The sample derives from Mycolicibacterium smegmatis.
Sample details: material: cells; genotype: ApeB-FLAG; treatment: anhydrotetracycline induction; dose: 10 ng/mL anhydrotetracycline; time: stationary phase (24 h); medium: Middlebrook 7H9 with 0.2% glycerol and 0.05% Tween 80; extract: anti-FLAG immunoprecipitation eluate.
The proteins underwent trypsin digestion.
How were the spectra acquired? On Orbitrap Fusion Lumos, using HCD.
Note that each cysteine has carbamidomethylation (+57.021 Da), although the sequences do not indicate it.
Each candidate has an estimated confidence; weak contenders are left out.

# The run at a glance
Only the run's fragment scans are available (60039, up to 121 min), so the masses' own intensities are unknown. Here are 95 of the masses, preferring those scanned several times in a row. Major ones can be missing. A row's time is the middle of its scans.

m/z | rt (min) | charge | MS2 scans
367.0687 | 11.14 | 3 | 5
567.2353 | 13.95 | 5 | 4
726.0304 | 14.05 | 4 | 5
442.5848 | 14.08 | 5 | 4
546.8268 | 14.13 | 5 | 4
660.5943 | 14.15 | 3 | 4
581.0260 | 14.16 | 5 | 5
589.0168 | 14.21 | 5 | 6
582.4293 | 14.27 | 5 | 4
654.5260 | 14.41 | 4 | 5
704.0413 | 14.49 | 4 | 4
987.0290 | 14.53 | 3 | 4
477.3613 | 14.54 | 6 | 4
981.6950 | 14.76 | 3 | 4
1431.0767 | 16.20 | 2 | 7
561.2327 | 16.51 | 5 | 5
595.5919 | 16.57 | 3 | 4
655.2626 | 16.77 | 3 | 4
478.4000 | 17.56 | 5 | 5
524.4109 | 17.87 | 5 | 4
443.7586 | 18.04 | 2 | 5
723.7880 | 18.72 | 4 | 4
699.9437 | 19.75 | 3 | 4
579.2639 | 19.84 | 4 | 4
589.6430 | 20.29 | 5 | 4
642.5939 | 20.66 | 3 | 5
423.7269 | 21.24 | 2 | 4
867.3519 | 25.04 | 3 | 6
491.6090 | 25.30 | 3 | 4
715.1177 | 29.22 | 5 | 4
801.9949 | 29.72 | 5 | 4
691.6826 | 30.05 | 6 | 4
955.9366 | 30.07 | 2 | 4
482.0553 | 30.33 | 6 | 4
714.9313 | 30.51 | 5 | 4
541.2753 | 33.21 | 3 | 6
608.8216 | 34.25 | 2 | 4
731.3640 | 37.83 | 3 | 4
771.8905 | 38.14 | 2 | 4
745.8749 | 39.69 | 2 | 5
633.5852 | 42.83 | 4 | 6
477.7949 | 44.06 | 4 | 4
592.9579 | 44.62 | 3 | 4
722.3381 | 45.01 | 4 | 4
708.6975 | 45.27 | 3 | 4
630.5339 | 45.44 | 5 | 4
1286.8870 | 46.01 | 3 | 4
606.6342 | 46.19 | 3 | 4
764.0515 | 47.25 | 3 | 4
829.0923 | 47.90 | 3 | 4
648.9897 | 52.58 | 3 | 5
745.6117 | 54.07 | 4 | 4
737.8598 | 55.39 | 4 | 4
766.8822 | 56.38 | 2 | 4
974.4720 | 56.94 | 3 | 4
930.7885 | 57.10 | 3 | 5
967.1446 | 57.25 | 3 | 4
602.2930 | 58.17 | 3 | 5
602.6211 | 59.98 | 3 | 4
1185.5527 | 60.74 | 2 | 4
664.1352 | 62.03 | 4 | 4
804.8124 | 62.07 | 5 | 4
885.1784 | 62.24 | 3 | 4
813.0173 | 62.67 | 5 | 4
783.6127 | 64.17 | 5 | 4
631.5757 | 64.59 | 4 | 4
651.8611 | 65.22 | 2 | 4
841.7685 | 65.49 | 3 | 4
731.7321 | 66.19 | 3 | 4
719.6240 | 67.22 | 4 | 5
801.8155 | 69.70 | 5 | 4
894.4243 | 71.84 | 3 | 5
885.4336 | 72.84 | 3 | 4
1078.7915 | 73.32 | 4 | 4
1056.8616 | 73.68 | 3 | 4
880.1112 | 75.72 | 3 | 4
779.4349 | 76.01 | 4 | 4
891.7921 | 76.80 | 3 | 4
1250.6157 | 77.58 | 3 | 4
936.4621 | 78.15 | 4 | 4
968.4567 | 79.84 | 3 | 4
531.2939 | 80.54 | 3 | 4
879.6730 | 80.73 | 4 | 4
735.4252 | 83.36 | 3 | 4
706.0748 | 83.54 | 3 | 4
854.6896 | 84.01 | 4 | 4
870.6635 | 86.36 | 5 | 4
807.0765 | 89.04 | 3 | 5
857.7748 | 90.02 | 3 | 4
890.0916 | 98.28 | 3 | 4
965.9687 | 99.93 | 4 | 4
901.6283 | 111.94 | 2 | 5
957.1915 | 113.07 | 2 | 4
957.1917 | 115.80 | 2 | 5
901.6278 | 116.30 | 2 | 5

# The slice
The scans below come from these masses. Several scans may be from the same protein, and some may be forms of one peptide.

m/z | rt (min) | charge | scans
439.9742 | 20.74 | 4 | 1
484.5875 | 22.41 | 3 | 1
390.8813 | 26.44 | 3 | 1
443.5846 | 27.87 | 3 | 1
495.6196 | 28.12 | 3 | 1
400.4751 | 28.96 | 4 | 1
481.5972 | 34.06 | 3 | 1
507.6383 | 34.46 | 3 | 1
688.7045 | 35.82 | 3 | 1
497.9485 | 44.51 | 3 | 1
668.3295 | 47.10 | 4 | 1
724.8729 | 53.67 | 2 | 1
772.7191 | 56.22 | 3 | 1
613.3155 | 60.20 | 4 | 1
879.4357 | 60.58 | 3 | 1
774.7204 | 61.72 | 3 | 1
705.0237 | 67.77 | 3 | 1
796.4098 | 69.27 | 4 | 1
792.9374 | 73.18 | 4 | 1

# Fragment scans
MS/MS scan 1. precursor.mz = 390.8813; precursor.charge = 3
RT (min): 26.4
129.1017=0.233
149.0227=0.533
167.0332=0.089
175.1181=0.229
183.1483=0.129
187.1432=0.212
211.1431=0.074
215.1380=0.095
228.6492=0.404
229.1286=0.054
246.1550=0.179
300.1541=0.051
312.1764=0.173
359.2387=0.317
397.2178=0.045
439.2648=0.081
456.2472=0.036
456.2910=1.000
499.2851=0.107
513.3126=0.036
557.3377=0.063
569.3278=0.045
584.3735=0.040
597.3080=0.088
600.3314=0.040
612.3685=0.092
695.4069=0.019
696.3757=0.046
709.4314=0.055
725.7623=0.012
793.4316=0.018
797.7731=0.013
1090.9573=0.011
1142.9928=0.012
Plausible peptides: {"TLYPVGIDHR": "firm, 99%"}
From: Protein translocase subunit SecA 1 (secA1, P71533)
Peaks accounted for: {"175.1181": "y1", "187.1432": "a2", "215.1380": "b2", "312.1764": "y2", "397.2178": "y7++", "597.3080": "y5", "696.3757": "y6", "793.4316": "y7"}
Likely co-fragmented peptide: AKELGLTPLAR (3+, m/z 390.24): y2 246.1550, y3 359.2387, y4 456.2910, b5 499.2851, y5 557.3377, b6 612.3685

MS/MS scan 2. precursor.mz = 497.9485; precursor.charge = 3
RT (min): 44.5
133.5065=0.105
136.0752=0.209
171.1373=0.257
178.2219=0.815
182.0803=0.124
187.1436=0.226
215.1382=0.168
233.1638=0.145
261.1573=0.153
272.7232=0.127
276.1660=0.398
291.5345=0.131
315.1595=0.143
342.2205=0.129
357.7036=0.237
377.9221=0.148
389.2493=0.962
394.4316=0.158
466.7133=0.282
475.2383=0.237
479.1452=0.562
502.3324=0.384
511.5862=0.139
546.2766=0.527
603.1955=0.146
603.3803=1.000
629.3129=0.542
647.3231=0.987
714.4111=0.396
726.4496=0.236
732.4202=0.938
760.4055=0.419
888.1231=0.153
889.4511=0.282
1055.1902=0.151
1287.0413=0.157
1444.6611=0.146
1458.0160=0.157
Plausible peptides: {"RFNGATLETLLTR": "firm, 99%"}
From: Protein translocase subunit SecA 1 (secA1, P71533)
Peaks accounted for: {"187.1436": "int(TL-CO)", "215.1382": "int(TL)", "276.1660": "y2", "315.1595": "b6-H2O++", "389.2493": "y3", "475.2383": "b4", "502.3324": "y4", "546.2766": "b5", "603.3803": "y5", "629.3129": "b6-H2O", "647.3231": "b6", "714.4111": "y6-H2O", "732.4202": "y6", "760.4055": "b7", "889.4511": "b8"}

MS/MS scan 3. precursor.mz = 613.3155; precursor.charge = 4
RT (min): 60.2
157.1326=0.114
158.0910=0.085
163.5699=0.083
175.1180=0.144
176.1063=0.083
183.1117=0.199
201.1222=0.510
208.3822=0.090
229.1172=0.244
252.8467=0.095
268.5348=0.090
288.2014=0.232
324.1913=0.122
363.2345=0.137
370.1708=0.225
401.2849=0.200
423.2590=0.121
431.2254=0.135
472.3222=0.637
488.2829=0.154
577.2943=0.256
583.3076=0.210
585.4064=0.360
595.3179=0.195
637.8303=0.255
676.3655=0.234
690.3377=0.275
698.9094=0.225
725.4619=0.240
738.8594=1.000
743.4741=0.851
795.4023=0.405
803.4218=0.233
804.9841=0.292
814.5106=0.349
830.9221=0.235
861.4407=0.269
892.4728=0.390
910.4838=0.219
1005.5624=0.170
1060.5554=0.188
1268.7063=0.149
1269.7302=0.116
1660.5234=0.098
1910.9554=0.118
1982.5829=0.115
Plausible peptides: {"KVADYVNALSDDVEKLSDAELR": "firm, 99%"}
From: Protein translocase subunit SecA 1 (secA1, P71533)
Peaks accounted for: {"158.0910": "y1-NH3", "175.1180": "y1", "288.2014": "y2", "431.2254": "b8++", "488.2829": "y4", "577.2943": "b5", "637.8303": "y11++", "676.3655": "b6", "690.3377": "y6", "738.8594": "y13++", "795.4023": "y14++", "803.4218": "y7", "830.9221": "y15++", "861.4407": "b8", "1060.5554": "y9"}
Likely co-fragmented peptide: EVLVKPEDLAGTLALIR (3+, m/z 613.03): b2 229.1172, y3 401.2849, y4 472.3222, y5 585.4064, y7 743.4741, y8 814.5106, b8 910.4838

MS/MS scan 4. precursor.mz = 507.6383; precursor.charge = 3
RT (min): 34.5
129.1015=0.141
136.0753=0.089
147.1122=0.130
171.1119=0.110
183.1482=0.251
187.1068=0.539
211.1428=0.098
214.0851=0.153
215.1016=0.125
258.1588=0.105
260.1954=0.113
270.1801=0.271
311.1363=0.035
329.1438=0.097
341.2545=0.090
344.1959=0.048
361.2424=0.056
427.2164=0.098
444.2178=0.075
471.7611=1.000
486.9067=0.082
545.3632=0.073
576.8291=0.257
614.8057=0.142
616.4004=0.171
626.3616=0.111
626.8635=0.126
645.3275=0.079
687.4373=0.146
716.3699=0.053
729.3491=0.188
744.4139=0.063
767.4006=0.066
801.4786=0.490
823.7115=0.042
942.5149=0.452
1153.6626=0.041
Plausible peptides: {"LGVVPIPTNKPMVR": "good, 90%"}
From: Protein translocase subunit SecA 1 (secA1, P71533)
Peaks accounted for: {"171.1119": "b2", "270.1801": "b3", "471.7611": "y8++", "576.8291": "y10++", "626.3616": "y11++", "626.8635": "y11++ 13C", "744.4139": "y6", "942.5149": "y8"}

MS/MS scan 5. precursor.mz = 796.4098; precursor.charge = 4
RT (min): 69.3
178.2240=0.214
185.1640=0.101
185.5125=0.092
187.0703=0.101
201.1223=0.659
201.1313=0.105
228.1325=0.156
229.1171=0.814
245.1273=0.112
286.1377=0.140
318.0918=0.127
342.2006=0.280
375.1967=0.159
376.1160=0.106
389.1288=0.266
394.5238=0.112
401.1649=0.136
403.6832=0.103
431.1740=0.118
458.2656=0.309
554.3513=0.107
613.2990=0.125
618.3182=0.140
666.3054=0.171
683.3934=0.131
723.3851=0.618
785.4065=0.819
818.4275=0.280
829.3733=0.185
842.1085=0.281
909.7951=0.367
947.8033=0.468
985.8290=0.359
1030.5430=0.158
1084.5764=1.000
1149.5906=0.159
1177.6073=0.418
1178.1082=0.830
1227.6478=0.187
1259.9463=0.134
Plausible peptides: {"DLIDSDAVGEPGELTREELLDALIKDAER": "good, 90%"}
From: Protein translocase subunit SecA 1 (secA1, P71533)
Peaks accounted for: {"187.0703": "int(DA)", "201.1223": "a2", "228.1325": "int(AVG)", "229.1171": "b2", "286.1377": "int(DAV)", "318.0918": "int(DSD)", "342.2006": "b3", "375.1967": "y3", "389.1288": "int(DSDA)", "431.1740": "int(IDSD)", "458.2656": "y8++", "618.3182": "y5", "723.3851": "y19+++", "785.4065": "y21+++", "818.4275": "y22+++", "842.1085": "y23+++", "947.8033": "y26+++", "1030.5430": "y9", "1084.5764": "y19++", "1177.6073": "y21++", "1178.1082": "y21++ 13C"}
Likely co-fragmented peptide: VLIDLEPFVGEDGATYEFENK (3+, m/z 795.72): b5 554.3513, y5 666.3054, b6 683.3934, y6 829.3733

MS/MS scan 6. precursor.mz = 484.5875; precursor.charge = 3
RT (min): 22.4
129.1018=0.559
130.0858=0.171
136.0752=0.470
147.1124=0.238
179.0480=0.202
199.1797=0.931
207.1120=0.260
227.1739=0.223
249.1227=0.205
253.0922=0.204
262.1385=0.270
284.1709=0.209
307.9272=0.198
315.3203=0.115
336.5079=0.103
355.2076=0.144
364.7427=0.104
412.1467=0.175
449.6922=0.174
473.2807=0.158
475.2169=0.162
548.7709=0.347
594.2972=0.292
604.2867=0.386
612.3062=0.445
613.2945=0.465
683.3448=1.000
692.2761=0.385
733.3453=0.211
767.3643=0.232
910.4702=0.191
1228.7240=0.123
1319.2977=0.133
Plausible peptides: {"ILEGENLAEQAHK": "firm, 99%"}
From: Protein translocase subunit SecA 1 (secA1, P71533)
Peaks accounted for: {"129.1018": "y1-H2O", "130.0858": "y1-NH3", "147.1124": "y1", "199.1797": "a2", "227.1739": "b2", "284.1709": "y2", "355.2076": "y3", "548.7709": "y10++", "594.2972": "y5-H2O", "604.2867": "y11-H2O++", "612.3062": "y5", "613.2945": "y11++", "683.3448": "y6", "910.4702": "y8"}

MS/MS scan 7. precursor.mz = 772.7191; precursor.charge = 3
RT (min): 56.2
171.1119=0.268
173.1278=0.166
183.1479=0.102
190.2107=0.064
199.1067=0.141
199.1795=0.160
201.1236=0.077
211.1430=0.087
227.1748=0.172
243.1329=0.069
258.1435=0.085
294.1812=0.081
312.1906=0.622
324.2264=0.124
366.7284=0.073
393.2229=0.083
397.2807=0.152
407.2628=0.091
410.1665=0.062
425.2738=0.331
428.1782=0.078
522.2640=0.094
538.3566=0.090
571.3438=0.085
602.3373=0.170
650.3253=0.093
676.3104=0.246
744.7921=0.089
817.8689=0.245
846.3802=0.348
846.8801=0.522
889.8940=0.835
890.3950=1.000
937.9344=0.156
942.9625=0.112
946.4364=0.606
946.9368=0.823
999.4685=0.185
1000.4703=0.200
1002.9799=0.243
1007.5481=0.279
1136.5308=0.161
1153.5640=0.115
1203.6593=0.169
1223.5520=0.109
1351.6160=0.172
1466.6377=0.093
Plausible peptides: {"TPLIISGPADGASHWYQEFAR": "firm, 99%"}
From: Protein translocase subunit SecA 1 (secA1, P71533)
Peaks accounted for: {"171.1119": "a2", "173.1278": "int(IS-CO)", "183.1479": "int(PL-CO)", "199.1067": "b2", "199.1795": "int(LI-CO)", "201.1236": "int(IS)", "211.1430": "int(PL)", "227.1748": "int(LI)", "258.1435": "int(ISG)", "294.1812": "b3-H2O", "312.1906": "b3", "324.2264": "int(PLI)", "393.2229": "y3", "397.2807": "a4", "407.2628": "b4-H2O", "425.2738": "b4", "522.2640": "y4", "538.3566": "b5", "650.3253": "y5", "676.3104": "y11++", "817.8689": "y14++", "846.3802": "y15++", "846.8801": "y15++ 13C", "889.8940": "y16++", "890.3950": "y16++ 13C", "946.4364": "y17++", "946.9368": "y17++ 13C", "999.4685": "y7", "1000.4703": "y7 13C", "1002.9799": "y18++", "1136.5308": "y8", "1223.5520": "y9", "1351.6160": "y11", "1466.6377": "y12"}

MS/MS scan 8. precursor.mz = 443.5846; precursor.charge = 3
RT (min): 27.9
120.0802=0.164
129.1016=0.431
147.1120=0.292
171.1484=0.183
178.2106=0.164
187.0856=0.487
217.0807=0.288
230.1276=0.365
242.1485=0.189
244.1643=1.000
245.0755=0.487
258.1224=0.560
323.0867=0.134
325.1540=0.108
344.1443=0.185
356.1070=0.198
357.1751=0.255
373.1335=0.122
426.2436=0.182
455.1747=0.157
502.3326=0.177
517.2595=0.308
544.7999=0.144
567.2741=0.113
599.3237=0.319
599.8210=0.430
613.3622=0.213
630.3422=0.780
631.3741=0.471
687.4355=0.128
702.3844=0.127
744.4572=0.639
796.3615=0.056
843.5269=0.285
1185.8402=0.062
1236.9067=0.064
Plausible peptides: {"IQDEVLENLKK": "firm, 99%"}
From: KanY protein (MSMEI_6117, I7FUI2)
Peaks accounted for: {"129.1016": "y1-H2O", "147.1120": "y1", "242.1485": "b2", "344.1443": "int(DEV)", "357.1751": "b3", "373.1335": "int(QDE)", "502.3326": "y4", "567.2741": "b5-H2O", "599.3237": "y10-H2O++", "599.8210": "y10-NH3++", "613.3622": "y5-H2O", "631.3741": "y5", "744.4572": "y6", "843.5269": "y7"}

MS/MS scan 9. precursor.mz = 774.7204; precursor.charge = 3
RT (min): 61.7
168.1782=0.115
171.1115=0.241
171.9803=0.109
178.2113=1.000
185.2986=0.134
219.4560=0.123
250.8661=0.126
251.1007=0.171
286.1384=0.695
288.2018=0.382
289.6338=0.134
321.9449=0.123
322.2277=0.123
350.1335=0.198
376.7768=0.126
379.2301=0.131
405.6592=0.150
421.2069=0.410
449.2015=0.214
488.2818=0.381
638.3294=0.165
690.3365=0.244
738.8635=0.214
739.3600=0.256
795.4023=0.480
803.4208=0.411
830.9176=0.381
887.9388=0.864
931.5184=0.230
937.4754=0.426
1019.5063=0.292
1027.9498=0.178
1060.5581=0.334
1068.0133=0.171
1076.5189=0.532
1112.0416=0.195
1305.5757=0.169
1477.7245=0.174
Compared with scan 3, this peptide measures about 128.09 Da lighter. Recurring here: that scan's y2, y4, y6, y7, y9, y13++, y14++ and y15++. Shifted by that mass: scan 3's b5 to 449.2015 (b4 here).
Plausible peptides: {"VADYVNALSDDVEKLSDAELR": "firm, 99%"}
From: Protein translocase subunit SecA 1 (secA1, P71533)
Peaks accounted for: {"171.1115": "b2", "286.1384": "b3", "288.2018": "y2", "350.1335": "int(ADY)", "421.2069": "a4", "449.2015": "b4", "488.2818": "y4", "690.3365": "y6", "738.8635": "y13++", "739.3600": "y13++ 13C", "795.4023": "y14++", "803.4208": "y7", "830.9176": "y15++", "887.9388": "y16++", "931.5184": "y8", "937.4754": "y17++", "1060.5581": "y9", "1068.0133": "y19-NH3++", "1076.5189": "y19++", "1112.0416": "y20++"}

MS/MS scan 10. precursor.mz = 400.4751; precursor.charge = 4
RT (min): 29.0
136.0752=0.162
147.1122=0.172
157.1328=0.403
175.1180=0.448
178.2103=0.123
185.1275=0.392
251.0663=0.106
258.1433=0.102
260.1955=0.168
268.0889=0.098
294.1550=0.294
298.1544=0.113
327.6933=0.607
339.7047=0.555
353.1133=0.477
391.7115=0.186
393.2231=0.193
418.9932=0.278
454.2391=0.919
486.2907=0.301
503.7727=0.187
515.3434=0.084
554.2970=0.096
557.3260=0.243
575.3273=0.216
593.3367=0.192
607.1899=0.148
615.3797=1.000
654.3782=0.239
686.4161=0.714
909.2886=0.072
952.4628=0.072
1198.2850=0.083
Plausible peptides: {"GVHVVTVNDYLARR": "firm, 99%"}
From: Protein translocase subunit SecA 1 (secA1, P71533)
Peaks accounted for: {"136.0752": "imm. Y", "175.1180": "y1", "294.1550": "b3", "339.7047": "y5++", "393.2231": "b4", "454.2391": "y7++", "503.7727": "y8++", "515.3434": "y4", "554.2970": "y9++", "575.3273": "b6-H2O", "593.3367": "b6"}

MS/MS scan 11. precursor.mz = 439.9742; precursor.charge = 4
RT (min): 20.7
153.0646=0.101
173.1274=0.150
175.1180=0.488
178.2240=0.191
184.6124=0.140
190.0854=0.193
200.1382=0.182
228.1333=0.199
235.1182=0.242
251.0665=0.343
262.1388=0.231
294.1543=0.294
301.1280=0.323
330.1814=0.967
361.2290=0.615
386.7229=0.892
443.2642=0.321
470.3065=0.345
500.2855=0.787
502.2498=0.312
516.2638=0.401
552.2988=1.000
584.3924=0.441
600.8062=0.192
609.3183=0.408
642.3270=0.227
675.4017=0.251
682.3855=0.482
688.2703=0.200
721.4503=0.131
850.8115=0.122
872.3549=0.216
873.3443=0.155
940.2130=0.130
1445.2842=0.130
Plausible peptides: {"YHEQEANIIAEAGRR": "good, 90%"}
From: Protein translocase subunit SecA 1 (secA1, P71533)
Peaks accounted for: {"175.1180": "y1", "301.1280": "b2", "330.1814": "y6++", "386.7229": "y7++", "443.2642": "y8++", "500.2855": "y9++", "642.3270": "y6-NH3", "872.3549": "b7"}

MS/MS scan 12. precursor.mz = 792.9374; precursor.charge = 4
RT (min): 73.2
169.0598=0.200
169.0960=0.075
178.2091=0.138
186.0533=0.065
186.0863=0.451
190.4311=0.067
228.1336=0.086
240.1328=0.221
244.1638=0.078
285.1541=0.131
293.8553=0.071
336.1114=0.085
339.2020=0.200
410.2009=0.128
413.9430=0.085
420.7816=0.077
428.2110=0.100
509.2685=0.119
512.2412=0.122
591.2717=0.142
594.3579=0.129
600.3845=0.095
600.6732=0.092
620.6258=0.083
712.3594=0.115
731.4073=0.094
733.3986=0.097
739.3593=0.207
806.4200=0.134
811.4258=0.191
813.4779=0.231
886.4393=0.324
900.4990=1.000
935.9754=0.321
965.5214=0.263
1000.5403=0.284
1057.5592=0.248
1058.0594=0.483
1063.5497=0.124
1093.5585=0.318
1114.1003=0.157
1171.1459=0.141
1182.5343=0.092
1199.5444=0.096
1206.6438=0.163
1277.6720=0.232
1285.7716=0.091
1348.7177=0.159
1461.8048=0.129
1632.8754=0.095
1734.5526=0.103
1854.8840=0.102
Plausible peptides: {"GQVSAVSTVLINAEPAAVLAAISDYQTVRPK": "good, 90%"}
From: KanY protein (MSMEI_6117, I7FUI2)
Peaks accounted for: {"169.0598": "b2-NH3", "169.0960": "int(PA)", "186.0863": "b2", "228.1336": "int(QV)", "240.1328": "int(PAA)", "244.1638": "y2", "285.1541": "b3", "339.2020": "int(PAAV)", "428.2110": "int(INAE)", "600.3845": "y5", "600.6732": "y17+++", "712.3594": "b8-H2O", "731.4073": "y13++", "811.4258": "b9-H2O", "900.4990": "y17++", "1000.5403": "y19++", "1057.5592": "y20++", "1058.0594": "y20++ 13C", "1093.5585": "y9", "1114.1003": "y21++", "1206.6438": "y10", "1277.6720": "y11", "1348.7177": "y12", "1461.8048": "y13"}

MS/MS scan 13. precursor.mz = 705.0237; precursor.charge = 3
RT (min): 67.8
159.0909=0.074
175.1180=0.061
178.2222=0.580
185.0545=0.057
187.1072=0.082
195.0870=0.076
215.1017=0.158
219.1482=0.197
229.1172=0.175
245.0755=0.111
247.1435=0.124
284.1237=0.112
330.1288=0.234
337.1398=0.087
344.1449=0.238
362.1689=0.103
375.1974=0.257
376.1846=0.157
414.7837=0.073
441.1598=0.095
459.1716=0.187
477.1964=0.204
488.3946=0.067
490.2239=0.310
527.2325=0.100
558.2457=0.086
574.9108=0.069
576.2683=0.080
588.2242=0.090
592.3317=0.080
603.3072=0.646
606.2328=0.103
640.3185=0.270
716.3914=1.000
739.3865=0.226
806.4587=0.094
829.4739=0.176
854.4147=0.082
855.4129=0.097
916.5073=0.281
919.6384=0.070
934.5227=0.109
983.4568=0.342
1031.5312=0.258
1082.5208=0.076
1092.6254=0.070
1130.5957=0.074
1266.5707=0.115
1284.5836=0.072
Plausible peptides: {"GHNFAIVDEVDSILIDEAR": "firm, 99%"}
From: Protein translocase subunit SecA 1 (secA1, P71533)
Peaks accounted for: {"175.1180": "y1", "187.1072": "int(VD-CO)", "195.0870": "b2", "215.1017": "int(VD)", "229.1172": "int(EV)", "245.0755": "int(DE)", "344.1449": "int(VDE)", "375.1974": "y3", "459.1716": "int(DEVD)", "490.2239": "y4", "527.2325": "b5", "603.3072": "y5", "640.3185": "b6", "716.3914": "y6", "739.3865": "b7", "829.4739": "y7", "854.4147": "b8", "916.5073": "y8", "983.4568": "b9", "1031.5312": "y9", "1082.5208": "b10", "1130.5957": "y10", "1266.5707": "b12-H2O", "1284.5836": "b12"}

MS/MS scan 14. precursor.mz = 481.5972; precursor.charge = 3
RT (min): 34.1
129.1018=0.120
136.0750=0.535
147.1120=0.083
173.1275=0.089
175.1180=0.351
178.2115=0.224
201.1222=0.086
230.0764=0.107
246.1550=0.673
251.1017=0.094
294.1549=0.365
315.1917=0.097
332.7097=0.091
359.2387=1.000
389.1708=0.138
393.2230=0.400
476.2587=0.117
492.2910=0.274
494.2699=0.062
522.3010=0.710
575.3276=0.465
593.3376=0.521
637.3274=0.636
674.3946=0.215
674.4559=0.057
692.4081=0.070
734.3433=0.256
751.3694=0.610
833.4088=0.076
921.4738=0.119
Relative to scan 10, this peptide measures about 156.10 Da lighter. Recurring here: that scan's b3, b4, b6 and y1. Shifted by that mass: scan 10's y4 to 359.2387 (y3 here).
Plausible peptides: {"GVHVVTVNDYLAR": "firm, 99%"}
From: Protein translocase subunit SecA 1 (secA1, P71533)
Peaks accounted for: {"129.1018": "a2", "136.0750": "imm. Y", "173.1275": "int(VT-CO)", "175.1180": "y1", "201.1222": "int(VT)", "230.0764": "int(ND)", "246.1550": "y2", "294.1549": "b3", "359.2387": "y3", "393.2230": "b4", "492.2910": "b5", "522.3010": "y4", "593.3376": "b6", "637.3274": "y5", "674.3946": "b7-H2O", "692.4081": "b7", "734.3433": "y6-NH3", "751.3694": "y6", "833.4088": "y7-NH3", "921.4738": "b9"}

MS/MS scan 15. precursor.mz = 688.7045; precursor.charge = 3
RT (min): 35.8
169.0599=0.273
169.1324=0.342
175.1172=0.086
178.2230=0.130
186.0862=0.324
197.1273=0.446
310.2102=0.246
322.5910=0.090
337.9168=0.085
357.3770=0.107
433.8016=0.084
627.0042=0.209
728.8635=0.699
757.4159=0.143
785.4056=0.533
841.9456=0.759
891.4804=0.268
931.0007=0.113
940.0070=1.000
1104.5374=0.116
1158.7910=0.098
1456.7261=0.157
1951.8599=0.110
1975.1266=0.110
Plausible peptides: {"GQPVLIGTTSVERSEYLSK": "good, 90%"}
From: Protein translocase subunit SecA 1 (secA1, P71533)
Peaks accounted for: {"169.0599": "b2-NH3", "169.1324": "int(PV-CO)", "186.0862": "b2", "197.1273": "int(PV)", "310.2102": "int(PVL)", "627.0042": "y17+++", "728.8635": "y13++", "785.4056": "y14++", "841.9456": "y15++", "891.4804": "y16++", "931.0007": "y17-H2O++", "940.0070": "y17++", "1456.7261": "y13"}

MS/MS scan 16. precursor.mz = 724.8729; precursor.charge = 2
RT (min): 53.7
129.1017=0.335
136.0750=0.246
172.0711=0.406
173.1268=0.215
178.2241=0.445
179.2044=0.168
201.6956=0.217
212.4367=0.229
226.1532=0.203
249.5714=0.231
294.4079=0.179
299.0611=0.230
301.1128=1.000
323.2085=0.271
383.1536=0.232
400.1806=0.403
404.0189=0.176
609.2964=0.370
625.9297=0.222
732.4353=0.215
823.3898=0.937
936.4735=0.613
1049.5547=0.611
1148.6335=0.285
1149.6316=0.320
Plausible peptides: {"NGEVLIVDEFTGR": "firm, 99%"}
From: Protein translocase subunit SecA 1 (secA1, P71533)
Peaks accounted for: {"172.0711": "b2", "301.1128": "b3", "383.1536": "b4-NH3", "400.1806": "b4", "609.2964": "y5", "823.3898": "y7", "936.4735": "y8", "1049.5547": "y9", "1148.6335": "y10", "1149.6316": "y10 13C"}

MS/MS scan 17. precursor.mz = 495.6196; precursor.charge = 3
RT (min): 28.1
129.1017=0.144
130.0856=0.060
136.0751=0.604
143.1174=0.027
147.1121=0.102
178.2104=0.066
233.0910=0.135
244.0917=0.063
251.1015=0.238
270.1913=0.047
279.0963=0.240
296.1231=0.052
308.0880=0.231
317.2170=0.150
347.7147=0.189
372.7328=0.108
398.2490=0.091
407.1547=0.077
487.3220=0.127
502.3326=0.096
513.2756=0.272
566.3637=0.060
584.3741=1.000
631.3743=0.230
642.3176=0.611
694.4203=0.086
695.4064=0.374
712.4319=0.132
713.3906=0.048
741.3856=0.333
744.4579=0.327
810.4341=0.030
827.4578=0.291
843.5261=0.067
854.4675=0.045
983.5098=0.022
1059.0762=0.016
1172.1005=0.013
Against scan 8, this peptide measures about 156.10 Da heavier. The peaks in common include that scan's y1, y4, y5, y6 and y7. Moved by the same mass: that scan's b2 to 398.2490 (b3 here), b3 to 513.2756 (b4 here).
Plausible peptides: {"RIQDEVLENLKK": "firm, 99%"}
From: KanY protein (MSMEI_6117, I7FUI2)
Peaks accounted for: {"129.1017": "y1-H2O", "130.0856": "y1-NH3", "147.1121": "y1", "270.1913": "b2", "372.7328": "y6++", "398.2490": "b3", "502.3326": "y4", "513.2756": "b4", "631.3743": "y5", "642.3176": "b5", "713.3906": "a6", "741.3856": "b6", "744.4579": "y6", "843.5261": "y7", "854.4675": "b7", "983.5098": "b8"}
Likely co-fragmented peptide: YDQPGLGLK (2+, m/z 495.77): b2 279.0963, y3 317.2170, b3 407.1547, y5 487.3220, y6 584.3741, y7 712.4319, y8 827.4578

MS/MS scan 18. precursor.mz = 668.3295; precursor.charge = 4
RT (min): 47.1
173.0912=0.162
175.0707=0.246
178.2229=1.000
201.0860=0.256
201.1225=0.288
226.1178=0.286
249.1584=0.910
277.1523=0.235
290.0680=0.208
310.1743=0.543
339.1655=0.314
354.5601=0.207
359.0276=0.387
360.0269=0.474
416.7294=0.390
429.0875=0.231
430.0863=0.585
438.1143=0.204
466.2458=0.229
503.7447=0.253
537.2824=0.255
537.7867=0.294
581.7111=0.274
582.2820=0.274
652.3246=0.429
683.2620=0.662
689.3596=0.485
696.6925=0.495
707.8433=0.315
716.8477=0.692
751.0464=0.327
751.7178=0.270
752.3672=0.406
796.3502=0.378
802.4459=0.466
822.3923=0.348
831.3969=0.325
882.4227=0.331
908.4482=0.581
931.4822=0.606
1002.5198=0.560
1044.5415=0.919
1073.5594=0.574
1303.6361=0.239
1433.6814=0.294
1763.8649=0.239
Plausible peptides: {"LYDKLSGMTGTAETEAAELHEIYK": "firm, 99%"}
From: Protein translocase subunit SecA 1 (secA1, P71533)
Peaks accounted for: {"173.0912": "int(TA)", "201.0860": "int(AE)", "201.1225": "int(LS)", "249.1584": "a2", "277.1523": "b2", "310.1743": "y2", "466.2458": "y7++", "537.2824": "y9++", "537.7867": "y9++ 13C", "652.3246": "y11++", "689.3596": "y5", "707.8433": "y12-H2O++", "716.8477": "y12++", "752.3672": "y13++", "802.4459": "y6", "822.3923": "y15-H2O++", "831.3969": "y15++", "908.4482": "b8", "931.4822": "y7", "1002.5198": "y8", "1073.5594": "y9", "1303.6361": "y11"}

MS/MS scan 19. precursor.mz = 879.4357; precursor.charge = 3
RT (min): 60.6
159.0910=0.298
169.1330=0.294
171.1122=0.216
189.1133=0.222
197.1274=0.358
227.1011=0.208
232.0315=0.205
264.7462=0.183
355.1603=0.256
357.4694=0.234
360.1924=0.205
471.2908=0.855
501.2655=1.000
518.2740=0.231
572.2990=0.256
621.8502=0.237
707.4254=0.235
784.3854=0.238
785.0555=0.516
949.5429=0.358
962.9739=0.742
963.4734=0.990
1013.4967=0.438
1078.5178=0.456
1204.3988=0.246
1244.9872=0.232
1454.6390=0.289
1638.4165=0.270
Plausible peptides: {"GLDPVETPEEYEAAWHEVLPQVK": "tentative, 60%"}
From: Protein translocase subunit SecA 1 (secA1, P71533), if the peptide is right
Peaks accounted for: {"159.0910": "imm. W", "171.1122": "b2", "471.2908": "y4", "784.3854": "y20+++", "949.5429": "y8", "962.9739": "y16++", "963.4734": "y16++ 13C", "1013.4967": "y17++"}

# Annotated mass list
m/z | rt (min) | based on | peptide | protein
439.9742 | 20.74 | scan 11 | YHEQEANIIAEAGRR | secA1
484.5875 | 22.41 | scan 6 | ILEGENLAEQAHK | secA1
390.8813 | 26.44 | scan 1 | TLYPVGIDHR | secA1
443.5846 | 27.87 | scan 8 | IQDEVLENLKK | KanY protein (I7FUI2)
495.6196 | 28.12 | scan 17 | RIQDEVLENLKK | KanY protein (I7FUI2)
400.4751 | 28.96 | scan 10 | GVHVVTVNDYLARR | secA1
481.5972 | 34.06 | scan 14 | GVHVVTVNDYLAR | secA1
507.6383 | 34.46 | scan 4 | LGVVPIPTNKPMVR | secA1
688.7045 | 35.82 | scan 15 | GQPVLIGTTSVERSEYLSK | secA1
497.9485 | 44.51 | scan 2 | RFNGATLETLLTR | secA1
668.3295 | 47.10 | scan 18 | LYDKLSGMTGTAETEAAELHEIYK | secA1
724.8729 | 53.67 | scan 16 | NGEVLIVDEFTGR | secA1
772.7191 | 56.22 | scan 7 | TPLIISGPADGASHWYQEFAR | secA1
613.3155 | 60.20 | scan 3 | KVADYVNALSDDVEKLSDAELR | secA1
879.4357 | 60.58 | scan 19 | GLDPVETPEEYEAAWHEVLPQVK (uncertain) | secA1, if the peptide is right
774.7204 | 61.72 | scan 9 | VADYVNALSDDVEKLSDAELR | secA1
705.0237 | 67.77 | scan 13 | GHNFAIVDEVDSILIDEAR | secA1
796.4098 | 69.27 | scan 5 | DLIDSDAVGEPGELTREELLDALIKDAER | secA1
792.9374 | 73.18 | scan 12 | GQVSAVSTVLINAEPAAVLAAISDYQTVRPK | KanY protein (I7FUI2)

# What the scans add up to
- Scans 1, 2, 3, 4, 5, 6, 7, 9, 10, 11, 13, 14, 15, 16 and 18: 15 peptides of Protein translocase subunit SecA 1 (secA1, P71533). These scans cover residues 19-40, 121-134, 198-237, 308-320, 361-398, 427-445, 461-475, 590-602, 659-671 and 704-742 of its 953 residues. Scan 19 may belong here too.
- Scans 8, 12 and 17: 3 peptides of KanY protein (MSMEI_6117, I7FUI2). These scans cover residues 2-32 and 130-141 of its 145 residues.